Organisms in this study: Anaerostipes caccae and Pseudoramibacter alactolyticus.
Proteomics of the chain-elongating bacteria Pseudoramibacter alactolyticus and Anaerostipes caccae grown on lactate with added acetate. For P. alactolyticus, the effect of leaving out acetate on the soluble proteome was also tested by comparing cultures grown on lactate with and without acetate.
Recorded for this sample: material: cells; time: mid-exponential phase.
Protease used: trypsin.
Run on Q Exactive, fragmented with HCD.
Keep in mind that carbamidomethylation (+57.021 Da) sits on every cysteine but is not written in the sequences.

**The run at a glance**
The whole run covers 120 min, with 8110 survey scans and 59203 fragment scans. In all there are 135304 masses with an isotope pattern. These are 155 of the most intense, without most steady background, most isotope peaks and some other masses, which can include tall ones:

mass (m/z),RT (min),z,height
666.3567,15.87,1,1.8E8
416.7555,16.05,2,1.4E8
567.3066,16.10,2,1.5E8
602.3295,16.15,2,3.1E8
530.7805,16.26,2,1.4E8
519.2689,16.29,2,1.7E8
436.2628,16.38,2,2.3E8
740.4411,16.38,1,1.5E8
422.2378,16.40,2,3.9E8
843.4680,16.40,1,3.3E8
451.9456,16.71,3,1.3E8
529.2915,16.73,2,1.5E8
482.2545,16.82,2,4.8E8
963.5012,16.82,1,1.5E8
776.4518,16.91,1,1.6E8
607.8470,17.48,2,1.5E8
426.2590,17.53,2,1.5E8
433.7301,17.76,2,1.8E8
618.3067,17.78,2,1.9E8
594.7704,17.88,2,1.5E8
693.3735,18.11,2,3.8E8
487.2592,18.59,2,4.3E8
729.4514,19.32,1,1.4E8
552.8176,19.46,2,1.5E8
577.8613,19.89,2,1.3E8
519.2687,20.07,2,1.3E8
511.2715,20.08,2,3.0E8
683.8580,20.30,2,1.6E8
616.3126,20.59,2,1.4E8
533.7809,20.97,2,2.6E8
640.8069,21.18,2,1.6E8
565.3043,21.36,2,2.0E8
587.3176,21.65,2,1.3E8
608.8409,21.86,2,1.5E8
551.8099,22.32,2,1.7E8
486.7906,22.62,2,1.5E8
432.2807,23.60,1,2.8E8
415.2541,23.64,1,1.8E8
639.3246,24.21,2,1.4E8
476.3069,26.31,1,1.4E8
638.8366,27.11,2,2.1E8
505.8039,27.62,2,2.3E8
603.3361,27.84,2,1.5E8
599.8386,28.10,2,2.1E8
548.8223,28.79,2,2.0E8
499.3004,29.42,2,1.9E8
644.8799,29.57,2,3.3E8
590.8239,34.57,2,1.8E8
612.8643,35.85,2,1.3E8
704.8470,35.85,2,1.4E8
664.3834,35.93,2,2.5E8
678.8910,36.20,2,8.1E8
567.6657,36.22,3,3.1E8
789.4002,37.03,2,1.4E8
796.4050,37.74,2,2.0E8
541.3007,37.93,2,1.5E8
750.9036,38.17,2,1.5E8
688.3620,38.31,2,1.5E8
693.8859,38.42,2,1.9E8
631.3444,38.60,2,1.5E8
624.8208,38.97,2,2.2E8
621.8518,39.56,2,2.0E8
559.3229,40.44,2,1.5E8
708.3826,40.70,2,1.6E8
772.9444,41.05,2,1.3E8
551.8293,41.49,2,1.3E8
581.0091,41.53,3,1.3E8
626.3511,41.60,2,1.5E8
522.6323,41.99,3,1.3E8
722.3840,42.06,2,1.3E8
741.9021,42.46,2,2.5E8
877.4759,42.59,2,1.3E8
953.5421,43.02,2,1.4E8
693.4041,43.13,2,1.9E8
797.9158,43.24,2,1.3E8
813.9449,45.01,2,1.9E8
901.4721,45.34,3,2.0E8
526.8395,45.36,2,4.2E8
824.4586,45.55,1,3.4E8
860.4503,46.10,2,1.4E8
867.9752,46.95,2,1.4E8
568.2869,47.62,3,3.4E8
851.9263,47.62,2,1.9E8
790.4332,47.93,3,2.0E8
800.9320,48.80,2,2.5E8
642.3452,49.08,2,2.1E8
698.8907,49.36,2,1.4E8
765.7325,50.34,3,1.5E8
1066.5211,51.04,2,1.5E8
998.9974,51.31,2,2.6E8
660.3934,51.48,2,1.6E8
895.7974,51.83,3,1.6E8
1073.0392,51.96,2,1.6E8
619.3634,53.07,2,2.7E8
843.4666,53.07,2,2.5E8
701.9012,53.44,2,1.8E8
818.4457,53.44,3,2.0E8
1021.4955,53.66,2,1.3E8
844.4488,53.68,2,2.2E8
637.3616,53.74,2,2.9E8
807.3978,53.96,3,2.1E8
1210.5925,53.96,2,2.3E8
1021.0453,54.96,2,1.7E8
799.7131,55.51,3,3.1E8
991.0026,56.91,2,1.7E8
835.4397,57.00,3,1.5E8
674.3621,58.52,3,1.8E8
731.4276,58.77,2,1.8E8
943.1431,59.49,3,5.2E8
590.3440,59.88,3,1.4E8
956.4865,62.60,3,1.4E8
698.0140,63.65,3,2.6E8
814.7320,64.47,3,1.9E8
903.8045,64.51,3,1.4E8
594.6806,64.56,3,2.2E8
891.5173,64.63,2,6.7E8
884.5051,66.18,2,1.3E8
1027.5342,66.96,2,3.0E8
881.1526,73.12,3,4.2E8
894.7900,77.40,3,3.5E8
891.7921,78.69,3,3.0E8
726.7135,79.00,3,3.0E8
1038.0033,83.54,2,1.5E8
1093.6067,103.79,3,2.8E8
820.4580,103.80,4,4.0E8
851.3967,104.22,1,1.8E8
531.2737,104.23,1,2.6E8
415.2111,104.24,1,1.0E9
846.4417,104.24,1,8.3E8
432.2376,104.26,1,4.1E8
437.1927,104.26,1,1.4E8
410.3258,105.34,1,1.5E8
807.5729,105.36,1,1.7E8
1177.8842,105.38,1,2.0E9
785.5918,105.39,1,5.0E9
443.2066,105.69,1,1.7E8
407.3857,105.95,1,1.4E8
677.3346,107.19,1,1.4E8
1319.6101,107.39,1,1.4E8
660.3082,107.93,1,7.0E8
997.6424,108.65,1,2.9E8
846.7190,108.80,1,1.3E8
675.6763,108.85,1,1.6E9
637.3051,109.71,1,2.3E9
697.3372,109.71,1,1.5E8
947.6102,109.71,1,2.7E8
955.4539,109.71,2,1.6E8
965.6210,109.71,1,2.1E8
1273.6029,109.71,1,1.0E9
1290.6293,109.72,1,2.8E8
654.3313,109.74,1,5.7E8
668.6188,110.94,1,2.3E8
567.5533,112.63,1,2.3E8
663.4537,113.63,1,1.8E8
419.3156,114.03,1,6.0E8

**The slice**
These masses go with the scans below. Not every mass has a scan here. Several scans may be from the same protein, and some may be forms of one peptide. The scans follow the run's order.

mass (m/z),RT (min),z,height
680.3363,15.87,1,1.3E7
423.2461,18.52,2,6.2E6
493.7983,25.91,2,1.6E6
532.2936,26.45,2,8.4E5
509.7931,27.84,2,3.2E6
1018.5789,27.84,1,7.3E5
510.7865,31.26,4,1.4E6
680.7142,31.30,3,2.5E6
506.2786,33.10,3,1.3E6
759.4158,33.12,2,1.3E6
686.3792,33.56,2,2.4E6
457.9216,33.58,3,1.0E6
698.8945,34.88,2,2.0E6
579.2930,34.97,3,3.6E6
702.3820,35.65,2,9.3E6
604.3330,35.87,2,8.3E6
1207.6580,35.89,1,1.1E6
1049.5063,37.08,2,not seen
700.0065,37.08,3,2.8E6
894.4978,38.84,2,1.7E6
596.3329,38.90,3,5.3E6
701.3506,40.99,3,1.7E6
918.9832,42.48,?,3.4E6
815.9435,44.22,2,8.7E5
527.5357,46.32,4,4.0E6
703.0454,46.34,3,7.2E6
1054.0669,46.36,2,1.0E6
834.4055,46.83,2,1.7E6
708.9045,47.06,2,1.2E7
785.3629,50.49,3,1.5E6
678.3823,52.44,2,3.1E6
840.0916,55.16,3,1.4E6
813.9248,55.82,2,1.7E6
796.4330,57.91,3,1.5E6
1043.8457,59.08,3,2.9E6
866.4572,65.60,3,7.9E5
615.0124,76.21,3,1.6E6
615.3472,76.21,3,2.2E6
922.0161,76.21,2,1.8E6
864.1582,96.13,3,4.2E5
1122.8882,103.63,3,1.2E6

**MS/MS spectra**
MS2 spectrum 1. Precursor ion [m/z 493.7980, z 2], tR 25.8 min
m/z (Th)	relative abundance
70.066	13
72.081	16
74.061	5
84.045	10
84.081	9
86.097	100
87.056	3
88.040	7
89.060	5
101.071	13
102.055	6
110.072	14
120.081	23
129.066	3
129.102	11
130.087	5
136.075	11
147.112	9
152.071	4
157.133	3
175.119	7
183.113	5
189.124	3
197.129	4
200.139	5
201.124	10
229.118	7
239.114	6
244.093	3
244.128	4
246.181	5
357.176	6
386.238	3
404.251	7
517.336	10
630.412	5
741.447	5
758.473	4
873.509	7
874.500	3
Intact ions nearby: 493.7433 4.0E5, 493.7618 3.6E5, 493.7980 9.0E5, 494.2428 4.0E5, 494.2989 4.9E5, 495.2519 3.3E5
Best candidate: LDQLLGTVK - secure
Marked peaks: 147.112 y1 +K, 246.181 y2 +V, 404.251 y4 +GT, 517.336 y5 +L, 630.412 y6 +L, 758.473 y7 +Q, 873.509 y8 +D, 229.118 b2 +LD, 357.176 b3 +Q, 129.102 y1-H2O, 130.087 y1-NH3, 386.238 y4-H2O, 741.447 y7-NH3, 201.124 a2, 244.093 int DQ, 72.081 Imm-V, 74.061 Imm-T, 84.045 Imm-Q-NH3, 84.081 Imm-K-NH3, 86.097 Imm-L/I, 88.040 Imm-D, 101.071 Imm-Q

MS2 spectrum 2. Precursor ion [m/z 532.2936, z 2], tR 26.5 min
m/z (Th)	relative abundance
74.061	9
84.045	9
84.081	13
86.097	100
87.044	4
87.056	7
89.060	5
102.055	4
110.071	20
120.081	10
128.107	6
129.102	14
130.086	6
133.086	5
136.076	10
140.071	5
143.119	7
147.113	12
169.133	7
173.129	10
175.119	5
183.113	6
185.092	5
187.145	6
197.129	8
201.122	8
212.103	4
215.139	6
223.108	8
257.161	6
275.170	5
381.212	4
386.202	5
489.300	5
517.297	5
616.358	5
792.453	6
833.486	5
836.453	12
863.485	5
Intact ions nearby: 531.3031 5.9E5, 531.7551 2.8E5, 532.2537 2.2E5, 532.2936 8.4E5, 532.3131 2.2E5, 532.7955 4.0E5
Best candidate: GGIGYVLEQK - secure
Marked peaks: 147.113 y1 +K, 275.170 y2 +Q, 517.297 y4 +LE, 616.358 y5 +V, 836.453 y7 +GY, 129.102 y1-H2O, 130.086 y1-NH3, 257.161 y2-H2O, 386.202 y3-H2O, 381.212 y6-H2O++, 87.056 a2, 84.045 Imm-E-H2O, 84.081 Imm-K-NH3, 86.097 Imm-L/I, 102.055 Imm-E, 136.076 Imm-Y

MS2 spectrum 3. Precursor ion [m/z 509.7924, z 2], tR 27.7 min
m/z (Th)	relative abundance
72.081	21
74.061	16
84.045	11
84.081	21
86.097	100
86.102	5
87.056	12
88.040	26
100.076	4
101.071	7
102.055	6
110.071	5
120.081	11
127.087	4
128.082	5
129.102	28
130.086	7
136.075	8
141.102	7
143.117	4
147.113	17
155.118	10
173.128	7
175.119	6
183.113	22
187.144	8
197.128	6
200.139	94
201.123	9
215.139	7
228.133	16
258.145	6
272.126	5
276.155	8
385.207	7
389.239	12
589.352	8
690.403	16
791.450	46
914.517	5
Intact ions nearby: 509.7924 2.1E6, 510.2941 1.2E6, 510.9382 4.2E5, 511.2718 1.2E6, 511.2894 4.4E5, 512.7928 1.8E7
Best candidate: NLTTSLLEK - secure
Marked peaks: 147.113 y1 +K, 276.155 y2 +E, 389.239 y3 +L, 589.352 y5 +SL, 690.403 y6 +T, 791.450 y7 +T, 228.133 b2 +NL, 129.102 y1-H2O, 130.086 y1-NH3, 258.145 y2-H2O, 87.056 a1, 200.139 a2, 173.128 int SL-CO, 183.113 int SL-H2O, 187.144 int LT-CO, 197.128 int LT-H2O, 201.123 int SL, 215.139 int LT, 74.061 Imm-T, 84.045 Imm-E-H2O, 84.081 Imm-K-NH3, 86.097 Imm-L/I, 102.055 Imm-E

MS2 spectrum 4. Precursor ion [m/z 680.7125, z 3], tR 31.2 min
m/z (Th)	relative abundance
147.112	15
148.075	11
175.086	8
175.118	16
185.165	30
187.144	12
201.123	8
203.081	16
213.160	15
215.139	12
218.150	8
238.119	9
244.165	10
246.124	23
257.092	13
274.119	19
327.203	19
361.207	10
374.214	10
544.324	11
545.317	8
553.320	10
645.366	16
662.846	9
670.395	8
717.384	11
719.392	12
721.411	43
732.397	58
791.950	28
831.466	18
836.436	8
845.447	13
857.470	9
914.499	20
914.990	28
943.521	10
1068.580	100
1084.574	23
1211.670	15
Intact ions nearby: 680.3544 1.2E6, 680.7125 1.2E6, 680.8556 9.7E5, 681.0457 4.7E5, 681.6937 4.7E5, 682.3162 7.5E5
Best candidate: VLNMGSVKPIDRDAIAAAAK - probable
Marked peaks: 147.112 y1 +K, 218.150 y2 +A, 1211.670 y12, 670.395 y13++ +K, 791.950 y16++ +GSV, 857.470 y17++ +M, 914.499 y18++ +N, 213.160 b2 +VL, 327.203 b3 +N, 201.123 y2-NH3, 185.165 a2

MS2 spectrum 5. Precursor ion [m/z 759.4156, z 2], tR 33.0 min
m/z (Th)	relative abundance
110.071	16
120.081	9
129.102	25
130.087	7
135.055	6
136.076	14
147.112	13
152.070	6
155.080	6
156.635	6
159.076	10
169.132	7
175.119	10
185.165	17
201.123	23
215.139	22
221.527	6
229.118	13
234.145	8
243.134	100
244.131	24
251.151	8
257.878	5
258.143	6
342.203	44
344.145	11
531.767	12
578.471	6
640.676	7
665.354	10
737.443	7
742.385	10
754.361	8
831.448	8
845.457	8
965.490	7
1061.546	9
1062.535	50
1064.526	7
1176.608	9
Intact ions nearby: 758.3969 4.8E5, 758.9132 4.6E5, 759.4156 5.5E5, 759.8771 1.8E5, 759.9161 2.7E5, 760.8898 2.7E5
Best candidate: IEVLPYHNLGAYK selected as M+1 - secure
Marked peaks: 147.112 y1 +K, 665.354 y6, 965.490 y8 +YH, 1062.535 y9 +P, 531.767 y9++, 243.134 b2 +IE, 342.203 b3 +V, 129.102 y1-H2O, 130.087 y1-NH3, 215.139 a2, 201.123 int EV-CO, 229.118 int EV, 110.071 Imm-H, 136.076 Imm-Y

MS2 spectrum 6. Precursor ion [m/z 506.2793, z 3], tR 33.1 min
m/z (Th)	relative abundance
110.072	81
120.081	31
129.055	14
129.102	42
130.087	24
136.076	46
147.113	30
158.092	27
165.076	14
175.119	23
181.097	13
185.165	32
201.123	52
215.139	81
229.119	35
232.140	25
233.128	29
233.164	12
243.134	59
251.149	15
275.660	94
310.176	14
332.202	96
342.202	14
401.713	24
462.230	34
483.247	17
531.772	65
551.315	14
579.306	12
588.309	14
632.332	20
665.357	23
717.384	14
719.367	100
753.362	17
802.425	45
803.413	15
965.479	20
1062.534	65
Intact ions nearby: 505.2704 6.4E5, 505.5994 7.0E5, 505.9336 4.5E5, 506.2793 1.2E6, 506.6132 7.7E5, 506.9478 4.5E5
Best candidate: IEVLPYHNLGAYK - secure
Marked peaks: 147.113 y1 +K, 310.176 y2 +Y, 551.315 y5 +LGA, 665.357 y6 +N, 802.425 y7 +H, 401.713 y7++, 965.479 y8 +Y, 483.247 y8++, 1062.534 y9 +P, 531.772 y9++, 588.309 y10++ +L, 243.134 b2 +IE, 342.202 b3 +V, 129.102 y1-H2O, 130.087 y1-NH3, 215.139 a2, 201.123 int EV-CO, 229.119 int EV, 110.072 Imm-H, 136.076 Imm-Y

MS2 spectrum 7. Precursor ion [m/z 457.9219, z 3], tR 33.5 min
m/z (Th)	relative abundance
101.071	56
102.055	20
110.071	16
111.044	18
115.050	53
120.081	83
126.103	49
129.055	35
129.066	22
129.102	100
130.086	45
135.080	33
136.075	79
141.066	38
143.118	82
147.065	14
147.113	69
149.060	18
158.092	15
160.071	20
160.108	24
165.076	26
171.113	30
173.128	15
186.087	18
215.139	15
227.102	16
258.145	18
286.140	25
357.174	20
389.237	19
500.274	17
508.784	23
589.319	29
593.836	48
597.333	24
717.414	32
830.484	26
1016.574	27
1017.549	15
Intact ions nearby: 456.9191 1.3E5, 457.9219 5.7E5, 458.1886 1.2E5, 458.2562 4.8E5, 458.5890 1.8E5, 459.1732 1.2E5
Best candidate: GGAGIDALKAELEK - secure
Marked peaks: 147.113 y1 +K, 389.237 y3 +LE, 589.319 y5 +AE, 717.414 y6 +K, 508.784 y9++ +DAL, 593.836 y11++ +GI, 115.050 b2 +GG, 186.087 b3 +A, 129.102 y1-H2O, 130.086 y1-NH3, 258.145 y2-H2O, 500.274 y4-H2O, 158.092 a3, 286.140 int GID, 357.174 int AGID, 102.055 Imm-E

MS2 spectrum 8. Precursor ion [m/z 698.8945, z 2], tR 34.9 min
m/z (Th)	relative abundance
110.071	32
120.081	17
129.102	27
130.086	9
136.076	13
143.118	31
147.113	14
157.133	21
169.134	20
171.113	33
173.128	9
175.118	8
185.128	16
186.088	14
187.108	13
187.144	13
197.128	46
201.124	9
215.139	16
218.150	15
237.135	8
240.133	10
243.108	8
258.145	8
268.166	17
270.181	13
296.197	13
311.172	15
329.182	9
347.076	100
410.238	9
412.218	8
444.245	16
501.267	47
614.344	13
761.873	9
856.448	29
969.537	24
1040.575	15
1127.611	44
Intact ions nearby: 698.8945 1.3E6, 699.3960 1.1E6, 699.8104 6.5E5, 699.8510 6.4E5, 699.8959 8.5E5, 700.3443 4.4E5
Best candidate: GLVSAINQIGPEKA - secure
Marked peaks: 218.150 y2 +KA, 444.245 y4 +PE, 501.267 y5 +G, 856.448 y8 +NQI, 969.537 y9 +I, 1040.575 y10 +A, 1127.611 y11 +S, 171.113 b2 +GL, 270.181 b3 +V, 201.124 y2-NH3, 329.182 y3-H2O, 410.238 b5-H2O, 143.118 a2, 240.133 int VSA-H2O, 258.145 int VSA, 268.166 int IGP, 412.218 int GPEK

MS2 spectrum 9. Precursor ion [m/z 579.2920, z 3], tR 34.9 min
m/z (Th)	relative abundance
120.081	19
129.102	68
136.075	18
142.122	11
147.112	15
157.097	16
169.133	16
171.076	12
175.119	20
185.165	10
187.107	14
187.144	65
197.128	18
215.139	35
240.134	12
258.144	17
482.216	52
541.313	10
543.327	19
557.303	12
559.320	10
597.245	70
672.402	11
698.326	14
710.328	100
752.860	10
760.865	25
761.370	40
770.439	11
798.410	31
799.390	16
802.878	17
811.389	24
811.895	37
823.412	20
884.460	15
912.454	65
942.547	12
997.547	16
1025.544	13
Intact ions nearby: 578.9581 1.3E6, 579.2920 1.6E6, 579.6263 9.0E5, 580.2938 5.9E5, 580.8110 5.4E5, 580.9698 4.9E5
Best candidate: LTSRPNENILDCFR selected as M+1 - secure
Marked peaks: 175.119 y1 +R, 482.216 y3 +CF, 597.245 y4 +D, 710.328 y5 +L, 823.412 y6 +I, 760.865 y12++, 811.389 y13++ +T, 215.139 b2 +LT, 798.410 b7, 912.454 b8 +N, 1025.544 b9 +I, 802.878 y13-NH3++, 197.128 b2-H2O, 187.144 a2, 884.460 a8, 997.547 a9, 120.081 Imm-F, 761.370 y12++ 13C, 811.895 y13++ 13C

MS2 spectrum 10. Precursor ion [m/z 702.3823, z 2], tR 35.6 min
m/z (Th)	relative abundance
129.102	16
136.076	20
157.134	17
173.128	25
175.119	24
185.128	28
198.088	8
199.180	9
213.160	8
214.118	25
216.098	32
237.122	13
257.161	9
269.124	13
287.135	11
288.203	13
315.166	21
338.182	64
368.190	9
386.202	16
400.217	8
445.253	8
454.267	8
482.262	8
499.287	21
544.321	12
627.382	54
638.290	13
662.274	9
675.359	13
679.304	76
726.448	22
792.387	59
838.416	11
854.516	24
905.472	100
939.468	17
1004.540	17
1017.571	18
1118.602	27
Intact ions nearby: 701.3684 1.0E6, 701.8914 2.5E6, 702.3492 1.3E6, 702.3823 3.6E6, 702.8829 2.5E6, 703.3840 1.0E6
Best candidate: LATNVILPEDYR - secure
Marked peaks: 175.119 y1 +R, 338.182 y2 +Y, 679.304 y5 +PED, 792.387 y6 +L, 905.472 y7 +I, 1004.540 y8 +V, 185.128 b2 +LA, 400.217 b4 +TN, 499.287 b5 +V, 662.274 y5-NH3, 482.262 b5-NH3, 157.134 a2, 198.088 int TN-H2O, 213.160 int VI, 214.118 int NV, 216.098 int TN, 269.124 int ATN-H2O, 287.135 int ATN, 315.166 int TNV, 386.202 int ATNV, 136.076 Imm-Y
Apparently also in the isolation window: SIGHQDPGATSITYMVQAAR, charge 3, m/z 701.68; its peaks: 445.253 y4, 544.321 y5, 638.290 b6, 675.359 y6, 939.468 y8

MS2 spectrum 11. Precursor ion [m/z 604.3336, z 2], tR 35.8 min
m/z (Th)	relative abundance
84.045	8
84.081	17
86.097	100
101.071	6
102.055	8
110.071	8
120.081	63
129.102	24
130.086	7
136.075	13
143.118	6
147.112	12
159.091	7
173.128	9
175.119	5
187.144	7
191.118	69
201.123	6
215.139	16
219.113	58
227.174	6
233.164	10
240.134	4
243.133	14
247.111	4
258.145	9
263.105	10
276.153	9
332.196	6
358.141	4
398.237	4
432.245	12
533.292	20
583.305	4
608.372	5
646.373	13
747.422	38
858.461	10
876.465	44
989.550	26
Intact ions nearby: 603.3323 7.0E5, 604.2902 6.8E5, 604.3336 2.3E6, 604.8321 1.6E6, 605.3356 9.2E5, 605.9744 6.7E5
Best candidate: AFIETLTGVEK - secure
Marked peaks: 147.112 y1 +K, 276.153 y2 +E, 432.245 y4 +GV, 533.292 y5 +T, 646.373 y6 +L, 747.422 y7 +T, 876.465 y8 +E, 989.550 y9 +I, 219.113 b2 +AF, 332.196 b3 +I, 129.102 y1-H2O, 130.086 y1-NH3, 258.145 y2-H2O, 858.461 y8-H2O, 191.118 a2, 187.144 int TL-CO, 215.139 int TL, 243.133 int IE, 84.045 Imm-E-H2O, 84.081 Imm-K-NH3, 86.097 Imm-L/I, 102.055 Imm-E, 120.081 Imm-F

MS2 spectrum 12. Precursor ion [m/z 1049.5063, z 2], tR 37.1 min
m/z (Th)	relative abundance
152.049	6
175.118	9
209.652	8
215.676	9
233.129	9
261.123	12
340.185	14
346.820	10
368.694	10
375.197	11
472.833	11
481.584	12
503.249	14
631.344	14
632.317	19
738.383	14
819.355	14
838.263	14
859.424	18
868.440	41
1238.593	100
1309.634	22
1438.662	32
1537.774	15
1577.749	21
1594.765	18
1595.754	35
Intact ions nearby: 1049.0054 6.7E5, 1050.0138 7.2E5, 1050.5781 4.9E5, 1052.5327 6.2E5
Best candidate: YPLEGVEAPSADHVAWAER selected as M+1 - secure
Marked peaks: 175.118 y1 +R, 375.197 y3 +AE, 632.317 y5 +AW, 868.440 y7 +HV, 1238.593 y11, 1309.634 y12 +A, 1438.662 y13 +E, 1594.765 y15 +GV, 261.123 b2 +YP, 503.249 b4 +LE, 859.424 b8, 1577.749 y15-NH3, 233.129 a2, 340.185 int PLE

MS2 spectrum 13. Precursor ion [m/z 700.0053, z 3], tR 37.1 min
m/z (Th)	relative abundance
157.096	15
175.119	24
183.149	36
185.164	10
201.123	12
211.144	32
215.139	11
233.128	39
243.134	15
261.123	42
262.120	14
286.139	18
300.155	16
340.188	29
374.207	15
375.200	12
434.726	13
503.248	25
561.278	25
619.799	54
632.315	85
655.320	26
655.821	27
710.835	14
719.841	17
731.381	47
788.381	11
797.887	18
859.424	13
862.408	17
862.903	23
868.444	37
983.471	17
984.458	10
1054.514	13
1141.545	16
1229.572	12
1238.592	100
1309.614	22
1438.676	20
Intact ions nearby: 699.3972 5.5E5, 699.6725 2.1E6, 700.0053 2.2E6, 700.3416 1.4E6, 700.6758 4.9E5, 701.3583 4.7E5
Best candidate: YPLEGVEAPSADHVAWAER selected as M+1 - secure
Marked peaks: 175.119 y1 +R, 375.200 y3 +AE, 561.278 y4 +W, 632.315 y5 +A, 731.381 y6 +V, 868.444 y7 +H, 434.726 y7++, 983.471 y8 +D, 1054.514 y9 +A, 1141.545 y10 +S, 1238.592 y11 +P, 619.799 y11++, 1309.614 y12 +A, 655.320 y12++, 1438.676 y13 +E, 719.841 y13++, 797.887 y15++ +GV, 862.408 y16++ +E, 261.123 b2 +YP, 374.207 b3 +L, 503.248 b4 +E, 788.381 b7 +GVE, 859.424 b8 +A, 1229.572 b12, 710.835 y13-H2O++, 233.128 a2, 157.096 int GV, 183.149 int PL-CO, 211.144 int PL, 215.139 int LE-CO, 243.134 int LE, 286.139 int EGV, 300.155 int LEG, 340.188 int PLE, 655.821 y12++ 13C, 862.903 y16++ 13C

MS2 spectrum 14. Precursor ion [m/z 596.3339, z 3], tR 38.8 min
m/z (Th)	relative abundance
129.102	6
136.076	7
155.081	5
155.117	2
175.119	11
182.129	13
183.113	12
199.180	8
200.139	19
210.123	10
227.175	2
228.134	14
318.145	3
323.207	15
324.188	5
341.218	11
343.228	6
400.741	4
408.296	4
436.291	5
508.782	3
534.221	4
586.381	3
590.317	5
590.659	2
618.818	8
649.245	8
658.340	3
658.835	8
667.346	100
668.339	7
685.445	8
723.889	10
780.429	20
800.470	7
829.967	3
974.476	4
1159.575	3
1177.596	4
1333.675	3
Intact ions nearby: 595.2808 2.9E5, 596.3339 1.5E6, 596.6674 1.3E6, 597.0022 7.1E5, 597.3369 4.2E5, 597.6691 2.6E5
Best candidate: QVLIPGYTDDVAALRR - secure
Marked peaks: 175.119 y1 +R, 586.381 y5, 685.445 y6 +V, 343.228 y6++, 800.470 y7 +D, 400.741 y7++, 508.782 y9++ +TD, 590.317 y10++ +Y, 618.818 y11++ +G, 1333.675 y12 +P, 667.346 y12++, 723.889 y13++ +I, 780.429 y14++ +L, 829.967 y15++ +V, 228.134 b2 +QV, 341.218 b3 +L, 658.340 y12-H2O++, 658.835 y12-NH3++, 210.123 b2-H2O, 323.207 b3-H2O, 324.188 b3-NH3, 436.291 b4-H2O, 200.139 a2, 590.659 prec-NH3+++, 155.081 int PG, 199.180 int LI-CO, 227.175 int LI, 318.145 int PGY, 534.221 int PGYTD, 649.245 int PGYTDD, 136.076 Imm-Y

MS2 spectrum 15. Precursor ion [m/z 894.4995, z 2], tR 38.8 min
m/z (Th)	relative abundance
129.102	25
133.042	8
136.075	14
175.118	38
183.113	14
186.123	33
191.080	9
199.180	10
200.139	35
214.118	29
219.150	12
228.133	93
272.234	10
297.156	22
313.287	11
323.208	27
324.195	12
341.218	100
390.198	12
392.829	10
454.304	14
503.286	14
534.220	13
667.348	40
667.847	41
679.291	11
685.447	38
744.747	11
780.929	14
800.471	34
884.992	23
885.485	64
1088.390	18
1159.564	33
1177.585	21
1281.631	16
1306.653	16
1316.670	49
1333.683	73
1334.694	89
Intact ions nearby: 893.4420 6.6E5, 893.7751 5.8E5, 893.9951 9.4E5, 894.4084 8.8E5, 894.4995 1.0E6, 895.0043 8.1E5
Best candidate: QVLIPGYTDDVAALRR selected as M+1 - probable
Marked peaks: 175.118 y1 +R, 685.447 y6, 800.471 y7 +D, 1333.683 y12, 667.348 y12++, 228.133 b2 +QV, 341.218 b3 +L, 454.304 b4 +I, 1316.670 y12-NH3, 323.208 b3-H2O, 324.195 b3-NH3, 200.139 a2, 884.992 prec-H2O++, 885.485 prec-NH3++, 534.220 int PGYTD, 136.075 Imm-Y, 667.847 y12++ 13C, 1334.694 y12 13C

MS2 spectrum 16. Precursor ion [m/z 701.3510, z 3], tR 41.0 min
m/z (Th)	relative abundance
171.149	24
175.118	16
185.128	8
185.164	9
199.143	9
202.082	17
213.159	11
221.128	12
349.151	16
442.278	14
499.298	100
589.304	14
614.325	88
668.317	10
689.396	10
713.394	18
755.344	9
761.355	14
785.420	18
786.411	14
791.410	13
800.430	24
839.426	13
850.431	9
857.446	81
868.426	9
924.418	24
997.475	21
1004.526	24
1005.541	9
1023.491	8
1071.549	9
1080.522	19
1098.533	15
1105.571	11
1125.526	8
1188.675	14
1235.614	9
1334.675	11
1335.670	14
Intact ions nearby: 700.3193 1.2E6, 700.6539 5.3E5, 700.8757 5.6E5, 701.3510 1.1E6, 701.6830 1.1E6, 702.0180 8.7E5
Best candidate: GTMGAIHSIETFGSVDGPGIR - secure
Marked peaks: 175.118 y1 +R, 442.278 y4 +PGI, 499.298 y5 +G, 614.325 y6 +D, 713.394 y7 +V, 800.430 y8 +S, 857.446 y9 +G, 1004.526 y10 +F, 1105.571 y11 +T, 668.317 b7, 755.344 b8 +S, 868.426 b9 +I, 997.475 b10 +E, 1098.533 b11 +T, 839.426 y9-H2O, 850.431 b9-H2O, 1080.522 b11-H2O, 185.128 int AI

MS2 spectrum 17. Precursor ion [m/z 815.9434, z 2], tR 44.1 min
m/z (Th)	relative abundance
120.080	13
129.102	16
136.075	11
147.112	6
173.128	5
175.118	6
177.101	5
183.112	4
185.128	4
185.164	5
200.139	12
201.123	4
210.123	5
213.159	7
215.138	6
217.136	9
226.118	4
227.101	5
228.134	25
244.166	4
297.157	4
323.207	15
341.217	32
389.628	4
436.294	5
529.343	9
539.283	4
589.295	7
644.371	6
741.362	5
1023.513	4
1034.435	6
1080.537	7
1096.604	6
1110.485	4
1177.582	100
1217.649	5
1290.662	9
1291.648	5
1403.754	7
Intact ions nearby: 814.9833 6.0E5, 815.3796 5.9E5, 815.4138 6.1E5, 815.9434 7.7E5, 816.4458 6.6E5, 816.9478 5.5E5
Compared with scan 14, the neutral mass is about 156.11 Da lighter. Recurring here: scan 14's b2, b3 and y1. Shifted by that mass, divided by the ion's charge: scan 14's y6 to 529.343 (y5 here), y7 to 644.371 (y6 here), y12 to 1177.582 (y11 here), y12++ to 589.295 (y11++ here).
Best candidate: QVLIPGYTDDVAALR - secure
Marked peaks: 175.118 y1 +R, 529.343 y5, 644.371 y6 +D, 1023.513 y9 +YTD, 1080.537 y10 +G, 1177.582 y11 +P, 589.295 y11++, 1290.662 y12 +I, 1403.754 y13 +L, 228.134 b2 +QV, 341.217 b3 +L, 210.123 b2-H2O, 323.207 b3-H2O, 436.294 b4-H2O, 200.139 a2, 185.128 int AL, 185.164 int VL-CO, 213.159 int VL, 136.075 Imm-Y

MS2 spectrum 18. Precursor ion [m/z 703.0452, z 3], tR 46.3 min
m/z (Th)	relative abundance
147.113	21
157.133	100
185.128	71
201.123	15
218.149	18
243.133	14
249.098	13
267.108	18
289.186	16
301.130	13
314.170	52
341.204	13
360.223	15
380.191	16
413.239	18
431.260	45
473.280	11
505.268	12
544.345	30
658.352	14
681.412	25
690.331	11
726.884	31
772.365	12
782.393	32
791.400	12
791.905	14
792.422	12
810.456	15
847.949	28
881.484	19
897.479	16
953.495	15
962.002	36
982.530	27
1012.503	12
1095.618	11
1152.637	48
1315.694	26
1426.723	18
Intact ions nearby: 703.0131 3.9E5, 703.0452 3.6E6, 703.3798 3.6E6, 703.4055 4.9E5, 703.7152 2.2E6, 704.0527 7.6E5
Best candidate: ALEVLEHYGLTAEHIAAAAK - secure
Marked peaks: 147.113 y1 +K, 218.149 y2 +A, 289.186 y3 +A, 360.223 y4 +A, 431.260 y5 +A, 544.345 y6 +I, 341.204 y7++ +H, 881.484 y9 +AE, 982.530 y10 +T, 1095.618 y11 +L, 1152.637 y12 +G, 1315.694 y13 +Y, 658.352 y13++, 726.884 y14++ +H, 791.400 y15++ +E, 847.949 y16++ +L, 897.479 y17++ +V, 962.002 y18++ +E, 185.128 b2 +AL, 314.170 b3 +E, 413.239 b4 +V, 792.422 b7 +LEH, 1012.503 b9 +YG, 1426.723 b13, 782.393 b14++ +H, 201.123 y2-NH3, 953.495 y18-NH3++, 157.133 a2, 243.133 int LE, 249.098 int EH-H2O, 267.108 int EH, 301.130 int HY, 380.191 int LEH, 791.905 y15++ 13C

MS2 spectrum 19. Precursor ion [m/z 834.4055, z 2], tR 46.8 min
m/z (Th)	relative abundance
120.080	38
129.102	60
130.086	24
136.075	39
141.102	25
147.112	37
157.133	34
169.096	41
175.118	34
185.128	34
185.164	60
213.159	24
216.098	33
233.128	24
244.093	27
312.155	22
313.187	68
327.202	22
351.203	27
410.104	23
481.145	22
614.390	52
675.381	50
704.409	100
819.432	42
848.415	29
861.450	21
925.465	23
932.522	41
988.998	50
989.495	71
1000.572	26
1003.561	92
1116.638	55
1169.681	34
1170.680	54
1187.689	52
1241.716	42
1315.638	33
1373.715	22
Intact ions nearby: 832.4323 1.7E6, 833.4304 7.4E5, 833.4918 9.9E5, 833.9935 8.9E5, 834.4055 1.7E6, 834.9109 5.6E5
Best candidate: M(ox)M(ox)DAAIAIDGPVYIR - probable
Marked peaks: 175.118 y1 +R, 704.409 y6, 819.432 y7 +D, 932.522 y8 +I, 1003.561 y9 +A, 1116.638 y10 +I, 1187.689 y11 +A, 1373.715 y13 +DA, 410.104 b3 +M(ox)M(ox)D, 481.145 b4 +A, 1169.681 y11-H2O, 327.202 int AAIA, 136.075 Imm-Y

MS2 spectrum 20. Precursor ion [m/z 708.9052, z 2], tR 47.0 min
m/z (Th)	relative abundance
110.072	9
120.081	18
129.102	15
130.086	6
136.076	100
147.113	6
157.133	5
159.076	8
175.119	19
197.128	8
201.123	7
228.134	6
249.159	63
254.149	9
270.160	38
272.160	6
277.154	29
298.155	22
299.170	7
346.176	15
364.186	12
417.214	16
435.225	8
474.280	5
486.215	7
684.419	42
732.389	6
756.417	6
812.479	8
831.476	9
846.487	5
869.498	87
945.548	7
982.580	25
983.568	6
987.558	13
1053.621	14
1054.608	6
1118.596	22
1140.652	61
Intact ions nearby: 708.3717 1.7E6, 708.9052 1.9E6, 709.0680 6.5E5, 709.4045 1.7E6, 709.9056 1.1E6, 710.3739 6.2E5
Best candidate: YLSAIGQPIWIR - secure
Marked peaks: 175.119 y1 +R, 474.280 y3 +WI, 684.419 y5 +PI, 812.479 y6 +Q, 869.498 y7 +G, 982.580 y8 +I, 1053.621 y9 +A, 1140.652 y10 +S, 277.154 b2 +YL, 364.186 b3 +S, 435.225 b4 +A, 346.176 b3-H2O, 417.214 b4-H2O, 249.159 a2, 159.076 int SA, 201.123 int LS, 254.149 int LSA-H2O, 272.160 int LSA, 299.170 int IGQ, 136.076 Imm-Y

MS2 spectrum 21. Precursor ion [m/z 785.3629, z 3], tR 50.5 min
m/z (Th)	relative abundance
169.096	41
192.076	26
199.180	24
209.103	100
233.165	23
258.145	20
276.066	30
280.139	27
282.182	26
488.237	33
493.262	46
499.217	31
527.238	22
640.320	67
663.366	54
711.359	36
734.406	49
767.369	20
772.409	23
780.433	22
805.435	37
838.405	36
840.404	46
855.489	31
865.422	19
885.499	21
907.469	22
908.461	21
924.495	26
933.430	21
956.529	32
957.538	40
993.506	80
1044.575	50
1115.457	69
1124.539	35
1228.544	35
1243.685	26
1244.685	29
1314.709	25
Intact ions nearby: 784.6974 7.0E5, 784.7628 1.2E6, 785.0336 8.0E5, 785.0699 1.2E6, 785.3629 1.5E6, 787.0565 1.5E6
Best candidate: HFNAGIAECDLMGMAAGISTTGK selected as M+2 - secure
Marked peaks: 493.262 y5, 663.366 y7 +GI, 734.406 y8 +A, 805.435 y9 +A, 993.506 y11 +GM, 1124.539 y12 +M, 527.238 b5, 640.320 b6 +I, 711.359 b7 +A, 840.404 b8 +E, 1115.457 b10 +CD, 1228.544 b11 +L, 933.430 y19-NH3++, 258.145 int GIS, 276.066 int CD

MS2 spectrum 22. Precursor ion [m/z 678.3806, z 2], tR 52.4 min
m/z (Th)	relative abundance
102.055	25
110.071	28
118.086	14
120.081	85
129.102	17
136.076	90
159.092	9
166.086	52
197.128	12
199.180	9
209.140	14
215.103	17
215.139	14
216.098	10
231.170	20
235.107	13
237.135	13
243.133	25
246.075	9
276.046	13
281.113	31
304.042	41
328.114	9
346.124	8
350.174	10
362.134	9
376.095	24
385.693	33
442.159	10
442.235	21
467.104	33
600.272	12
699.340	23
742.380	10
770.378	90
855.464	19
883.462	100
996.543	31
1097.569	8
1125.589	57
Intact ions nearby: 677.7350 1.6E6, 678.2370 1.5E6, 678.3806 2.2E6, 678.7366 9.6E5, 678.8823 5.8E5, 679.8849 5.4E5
Best candidate: RGDAAEVAIIELV - secure
Marked peaks: 118.086 y1 +V, 231.170 y2 +L, 600.272 b6, 699.340 b7 +V, 350.174 b7++, 770.378 b8 +A, 385.693 b8++, 883.462 b9 +I, 442.235 b9++, 996.543 b10 +I, 1125.589 b11 +E, 742.380 a8, 855.464 a9, 102.055 Imm-E

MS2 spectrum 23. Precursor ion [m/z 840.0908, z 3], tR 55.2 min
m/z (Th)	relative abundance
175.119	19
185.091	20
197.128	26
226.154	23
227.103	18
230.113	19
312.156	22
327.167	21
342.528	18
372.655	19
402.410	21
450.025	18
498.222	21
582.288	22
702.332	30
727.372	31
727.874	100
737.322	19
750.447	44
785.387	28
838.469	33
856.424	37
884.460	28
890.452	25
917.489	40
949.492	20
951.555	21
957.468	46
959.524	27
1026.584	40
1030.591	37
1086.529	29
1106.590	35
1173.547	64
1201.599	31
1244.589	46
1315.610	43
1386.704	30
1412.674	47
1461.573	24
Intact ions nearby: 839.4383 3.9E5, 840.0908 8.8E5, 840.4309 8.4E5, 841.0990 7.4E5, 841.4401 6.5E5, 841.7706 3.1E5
Best candidate: VGFKEIEVGFPAASETEYEFLR - probable
Marked peaks: 175.119 y1 +R, 727.372 y5, 856.424 y6 +E, 957.468 y7 +T, 1086.529 y8 +E, 1173.547 y9 +S, 1244.589 y10 +A, 1315.610 y11 +A, 1412.674 y12 +P, 959.524 b9, 1106.590 b10 +F, 1201.599 y21-NH3++, 230.113 int AAS, 327.167 int PAAS

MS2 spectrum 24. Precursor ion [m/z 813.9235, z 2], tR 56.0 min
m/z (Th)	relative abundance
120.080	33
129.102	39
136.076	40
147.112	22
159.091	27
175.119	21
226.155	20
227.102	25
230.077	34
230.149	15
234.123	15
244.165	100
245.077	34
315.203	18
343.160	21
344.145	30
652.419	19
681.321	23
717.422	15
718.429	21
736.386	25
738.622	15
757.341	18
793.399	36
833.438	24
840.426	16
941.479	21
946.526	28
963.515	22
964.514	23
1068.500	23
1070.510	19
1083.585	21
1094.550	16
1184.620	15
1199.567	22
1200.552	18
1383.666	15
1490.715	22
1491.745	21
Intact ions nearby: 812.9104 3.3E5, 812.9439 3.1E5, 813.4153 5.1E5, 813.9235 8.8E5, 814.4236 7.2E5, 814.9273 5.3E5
Best candidate: EDVVTHLFEEIAPK - secure
Marked peaks: 147.112 y1 +K, 244.165 y2 +P, 315.203 y3 +A, 833.438 y7, 946.526 y8 +L, 1083.585 y9 +H, 1184.620 y10 +T, 245.077 b2 +ED, 344.145 b3 +V, 681.321 b6 +VTH, 941.479 b8 +LF, 1070.510 b9 +E, 1199.567 b10 +E, 1383.666 b12 +IA, 129.102 y1-H2O, 226.155 y2-H2O, 120.080 Imm-F

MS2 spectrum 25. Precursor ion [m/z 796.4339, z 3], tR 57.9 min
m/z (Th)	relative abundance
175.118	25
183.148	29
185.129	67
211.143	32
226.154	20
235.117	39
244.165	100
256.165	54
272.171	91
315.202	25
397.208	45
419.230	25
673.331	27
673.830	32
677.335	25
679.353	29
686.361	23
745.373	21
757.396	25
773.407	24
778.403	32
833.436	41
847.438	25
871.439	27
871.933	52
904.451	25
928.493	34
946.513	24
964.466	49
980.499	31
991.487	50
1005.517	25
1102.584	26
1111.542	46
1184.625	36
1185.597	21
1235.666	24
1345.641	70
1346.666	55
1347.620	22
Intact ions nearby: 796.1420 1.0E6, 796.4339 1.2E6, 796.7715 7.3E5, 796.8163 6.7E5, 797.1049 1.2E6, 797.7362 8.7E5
Against scan 24, the neutral mass is about 760.45 Da heavier. Recurring here: scan 24's y2, y3, y7, y8 and y10. Moved by the same mass: scan 24's b2 to 1005.517 (b9 here).
Best candidate: ALAYITKEDVVTHLFEEIAPK - secure
Marked peaks: 244.165 y2 +PK, 315.202 y3 +A, 686.361 y6 +EEI, 833.436 y7 +F, 946.513 y8 +L, 1184.625 y10 +TH, 928.493 y16++, 185.129 b2 +AL, 256.165 b3 +A, 419.230 b4 +Y, 1005.517 b9, 980.499 b17++, 226.154 y2-H2O

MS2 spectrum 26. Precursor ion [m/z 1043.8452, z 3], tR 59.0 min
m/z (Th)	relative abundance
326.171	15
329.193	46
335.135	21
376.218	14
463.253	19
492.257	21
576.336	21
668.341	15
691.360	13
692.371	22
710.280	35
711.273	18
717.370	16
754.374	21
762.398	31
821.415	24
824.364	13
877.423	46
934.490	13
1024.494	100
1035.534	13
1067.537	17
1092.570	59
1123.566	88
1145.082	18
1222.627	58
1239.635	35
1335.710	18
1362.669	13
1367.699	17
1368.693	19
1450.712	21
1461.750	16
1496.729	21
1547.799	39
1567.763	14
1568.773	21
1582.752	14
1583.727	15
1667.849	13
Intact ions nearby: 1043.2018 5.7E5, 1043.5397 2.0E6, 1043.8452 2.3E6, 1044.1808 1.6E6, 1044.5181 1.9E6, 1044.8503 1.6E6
Best candidate: ETYGNYLAELGKENPDIVVFDADLSGATK - probable
Marked peaks: 376.218 y4, 463.253 y5 +S, 576.336 y6 +L, 691.360 y7 +D, 762.398 y8 +A, 877.423 y9 +D, 1024.494 y10 +F, 1123.566 y11 +V, 1222.627 y12 +V, 1335.710 y13 +I, 1547.799 y15 +PD, 1145.082 y22++, 1368.693 y26++, 1582.752 b14, 717.370 y14-NH3++, 710.280 b6-H2O, 711.273 b6-NH3, 326.171 int PDI, 335.135 int YGN

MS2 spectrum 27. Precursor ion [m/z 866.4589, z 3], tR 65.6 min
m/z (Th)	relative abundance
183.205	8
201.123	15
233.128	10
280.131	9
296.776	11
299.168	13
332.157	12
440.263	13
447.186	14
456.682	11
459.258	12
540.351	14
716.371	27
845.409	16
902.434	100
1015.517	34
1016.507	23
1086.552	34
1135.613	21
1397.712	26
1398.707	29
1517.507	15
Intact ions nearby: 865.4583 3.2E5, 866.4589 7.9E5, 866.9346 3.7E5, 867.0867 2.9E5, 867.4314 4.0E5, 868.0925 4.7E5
Best candidate: KLAVQYFDGLFDIAIGENEAAGVR selected as M+1 - probable
Marked peaks: 716.371 y7, 845.409 y8 +E, 902.434 y9 +G, 1015.517 y10 +I, 1086.552 y11 +A, 540.351 b5, 1135.613 b10, 1397.712 b12 +FD, 1398.707 b12 13C

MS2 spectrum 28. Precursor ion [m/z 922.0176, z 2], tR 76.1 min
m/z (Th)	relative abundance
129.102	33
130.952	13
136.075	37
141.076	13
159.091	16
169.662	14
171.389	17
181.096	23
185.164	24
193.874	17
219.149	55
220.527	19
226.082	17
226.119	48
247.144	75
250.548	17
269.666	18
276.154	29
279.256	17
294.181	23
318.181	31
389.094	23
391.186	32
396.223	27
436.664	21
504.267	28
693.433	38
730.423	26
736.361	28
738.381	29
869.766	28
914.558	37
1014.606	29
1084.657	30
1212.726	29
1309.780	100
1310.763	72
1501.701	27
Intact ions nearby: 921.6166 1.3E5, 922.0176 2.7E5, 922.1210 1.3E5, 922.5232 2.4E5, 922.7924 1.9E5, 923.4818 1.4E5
Best candidate: VFADTPQAVLALILDEK - secure
Marked peaks: 276.154 y2 +EK, 391.186 y3 +D, 504.267 y4 +L, 730.423 y6 +LI, 914.558 y8 +LA, 1084.657 y10 +AV, 1212.726 y11 +Q, 1309.780 y12 +P, 247.144 b2 +VF, 318.181 b3 +A, 129.102 y1-H2O, 219.149 a2, 226.119 int PQ, 396.223 int PQAV

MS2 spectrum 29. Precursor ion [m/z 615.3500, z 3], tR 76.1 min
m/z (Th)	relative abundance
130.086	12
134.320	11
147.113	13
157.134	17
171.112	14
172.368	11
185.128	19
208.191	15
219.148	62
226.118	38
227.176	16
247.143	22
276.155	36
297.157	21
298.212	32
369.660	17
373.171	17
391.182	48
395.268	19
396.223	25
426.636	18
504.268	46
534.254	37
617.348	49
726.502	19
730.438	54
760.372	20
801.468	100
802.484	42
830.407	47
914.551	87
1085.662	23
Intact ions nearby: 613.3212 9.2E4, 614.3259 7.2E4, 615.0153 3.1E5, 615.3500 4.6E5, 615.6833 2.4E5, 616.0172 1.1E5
Best candidate: VFADTPQAVLALILDEK selected as M+1 - secure
Marked peaks: 147.113 y1 +K, 276.155 y2 +E, 391.182 y3 +D, 504.268 y4 +L, 617.348 y5 +I, 730.438 y6 +L, 801.468 y7 +A, 914.551 y8 +L, 247.143 b2 +VF, 534.254 b5 +ADT, 830.407 b8 +PQA, 130.086 y1-NH3, 373.171 y3-H2O, 219.148 a2, 157.134 int LA-CO, 171.112 int AV, 185.128 int LA, 226.118 int PQ, 227.176 int LI, 297.157 int PQA, 298.212 int LAL, 396.223 int PQAV

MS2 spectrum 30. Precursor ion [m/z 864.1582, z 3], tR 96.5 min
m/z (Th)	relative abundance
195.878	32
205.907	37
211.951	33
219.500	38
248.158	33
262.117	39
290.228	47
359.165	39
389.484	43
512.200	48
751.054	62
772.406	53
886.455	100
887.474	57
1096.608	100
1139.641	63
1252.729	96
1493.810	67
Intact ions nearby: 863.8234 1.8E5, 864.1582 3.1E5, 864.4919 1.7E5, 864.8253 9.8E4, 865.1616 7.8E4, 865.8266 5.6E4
Best candidate: KGGITVSGGEPLLQIEFLLELFTK selected as M+1 - uncertain
Marked peaks: 248.158 y2 +TK, 1139.641 y9, 1252.729 y10 +I, 886.455 b10, 1096.608 b12 +PL

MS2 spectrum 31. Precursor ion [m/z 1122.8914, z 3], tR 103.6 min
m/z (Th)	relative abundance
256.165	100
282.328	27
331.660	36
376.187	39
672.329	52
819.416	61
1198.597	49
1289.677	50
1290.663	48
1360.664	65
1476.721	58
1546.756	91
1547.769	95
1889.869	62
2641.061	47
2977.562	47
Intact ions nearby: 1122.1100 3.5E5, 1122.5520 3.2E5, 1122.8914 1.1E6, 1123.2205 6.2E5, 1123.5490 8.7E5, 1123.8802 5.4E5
Best candidate: AAIFDMDGTILNTLDDLADATNAALAHFGYPK selected as M+1 - uncertain
Marked peaks: 819.416 y7, 1289.677 y12, 1546.756 y15 +ADA, 1889.869 y18 +DDL, 256.165 b3 +AAI, 1476.721 b14, 672.329 y13-NH3++, 376.187 int IFD, 1547.769 y15 13C

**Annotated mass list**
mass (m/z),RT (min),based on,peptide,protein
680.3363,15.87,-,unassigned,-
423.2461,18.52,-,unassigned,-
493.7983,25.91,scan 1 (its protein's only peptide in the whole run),LDQLLGTVK,paaK (rests on one peptide)
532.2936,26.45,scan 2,GGIGYVLEQK,leuA
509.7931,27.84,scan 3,NLTTSLLEK,rplQ
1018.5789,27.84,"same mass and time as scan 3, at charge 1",NLTTSLLEK,rplQ
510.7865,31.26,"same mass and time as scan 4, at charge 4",VLNMGSVKPIDRDAIAAAAK,"Transketolase, pyridine binding domain protein (E6MH37)"
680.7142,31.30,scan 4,VLNMGSVKPIDRDAIAAAAK,"Transketolase, pyridine binding domain protein (E6MH37)"
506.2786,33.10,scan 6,IEVLPYHNLGAYK,pflA
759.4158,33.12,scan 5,IEVLPYHNLGAYK selected as M+1,pflA
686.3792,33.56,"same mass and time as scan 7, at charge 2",GGAGIDALKAELEK,rpsC
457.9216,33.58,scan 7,GGAGIDALKAELEK,rpsC
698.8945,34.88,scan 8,GLVSAINQIGPEKA,leuA
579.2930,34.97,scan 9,LTSRPNENILDCFR selected as M+1,pflA
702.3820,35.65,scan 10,LATNVILPEDYR,"Transketolase, pyridine binding domain protein (E6MH37)"
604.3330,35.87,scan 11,AFIETLTGVEK,pflA
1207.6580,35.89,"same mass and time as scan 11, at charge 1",AFIETLTGVEK,pflA
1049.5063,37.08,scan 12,YPLEGVEAPSADHVAWAER selected as M+1,pflA
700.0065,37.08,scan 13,YPLEGVEAPSADHVAWAER selected as M+1,pflA
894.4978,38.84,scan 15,QVLIPGYTDDVAALRR selected as M+1,pflA
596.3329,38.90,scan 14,QVLIPGYTDDVAALRR,pflA
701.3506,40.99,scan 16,GTMGAIHSIETFGSVDGPGIR,pflA
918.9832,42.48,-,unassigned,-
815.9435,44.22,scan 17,QVLIPGYTDDVAALR,pflA
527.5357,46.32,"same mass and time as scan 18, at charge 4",ALEVLEHYGLTAEHIAAAAK,"Transketolase, pyridine binding domain protein (E6MH37)"
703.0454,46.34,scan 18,ALEVLEHYGLTAEHIAAAAK,"Transketolase, pyridine binding domain protein (E6MH37)"
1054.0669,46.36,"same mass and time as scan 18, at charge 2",ALEVLEHYGLTAEHIAAAAK,"Transketolase, pyridine binding domain protein (E6MH37)"
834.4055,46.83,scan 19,M(ox)M(ox)DAAIAIDGPVYIR,"Transketolase, pyridine binding domain protein (E6MH37)"
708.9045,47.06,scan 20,YLSAIGQPIWIR,pflA
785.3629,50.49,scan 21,HFNAGIAECDLMGMAAGISTTGK selected as M+2,"Transketolase, pyridine binding domain protein (E6MH37)"
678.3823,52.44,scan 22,RGDAAEVAIIELV,rplQ
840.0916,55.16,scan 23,VGFKEIEVGFPAASETEYEFLR,leuA
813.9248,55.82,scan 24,EDVVTHLFEEIAPK,rplQ
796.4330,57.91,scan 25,ALAYITKEDVVTHLFEEIAPK,rplQ
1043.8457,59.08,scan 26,ETYGNYLAELGKENPDIVVFDADLSGATK,"Transketolase, pyridine binding domain protein (E6MH37)"
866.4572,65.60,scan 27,KLAVQYFDGLFDIAIGENEAAGVR selected as M+1,"Putative phosphoglycolate phosphatase, bacterial (E6MF65)"
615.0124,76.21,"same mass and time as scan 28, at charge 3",VFADTPQAVLALILDEK,"Putative phosphoglycolate phosphatase, bacterial (E6MF65)"
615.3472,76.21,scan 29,VFADTPQAVLALILDEK selected as M+1,"Putative phosphoglycolate phosphatase, bacterial (E6MF65)"
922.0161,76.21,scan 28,VFADTPQAVLALILDEK,"Putative phosphoglycolate phosphatase, bacterial (E6MF65)"
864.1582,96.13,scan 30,KGGITVSGGEPLLQIEFLLELFTK selected as M+1 (uncertain),"pflA, if the peptide is right"
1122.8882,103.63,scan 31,AAIFDMDGTILNTLDDLADATNAALAHFGYPK selected as M+1 (uncertain),"Putative phosphoglycolate phosphatase, bacterial (E6MF65), if the peptide is right"

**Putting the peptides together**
- Scans 2, 8 and 23: 3 peptides of 2-isopropylmalate synthase (leuA, E6MF98). These scans cover residues 79-100, 401-410 and 559-572 of its 572 residues.
- Scans 3, 22, 24 and 25: 4 peptides of Large ribosomal subunit protein bL17 (rplQ, E6MHJ6). These scans cover residues 20-28, 63-83 and 101-113 of its 113 residues.
- Scans 4, 10, 18, 19, 21 and 26: 6 peptides of Transketolase, pyridine binding domain protein (HMP0721_1322, E6MH37). These scans cover residues 8-36, 48-70, 147-161, 165-176, 219-238 and 286-305 of its 311 residues.
- Scans 5, 6, 9, 11, 12, 13, 14, 15, 16, 17 and 20: 8 peptides of Pyruvate formate-lyase-activating enzyme (pflA, E6MHQ7). These scans cover residues 2-22, 145-186, 189-212 and 220-238 of its 246 residues. Scan 30 may belong here too.
- Scans 27, 28 and 29: 2 peptides of Putative phosphoglycolate phosphatase, bacterial (HMP0721_0648, E6MF65). These scans cover residues 119-142 and 204-220 of its 227 residues. Scan 31 may belong here too.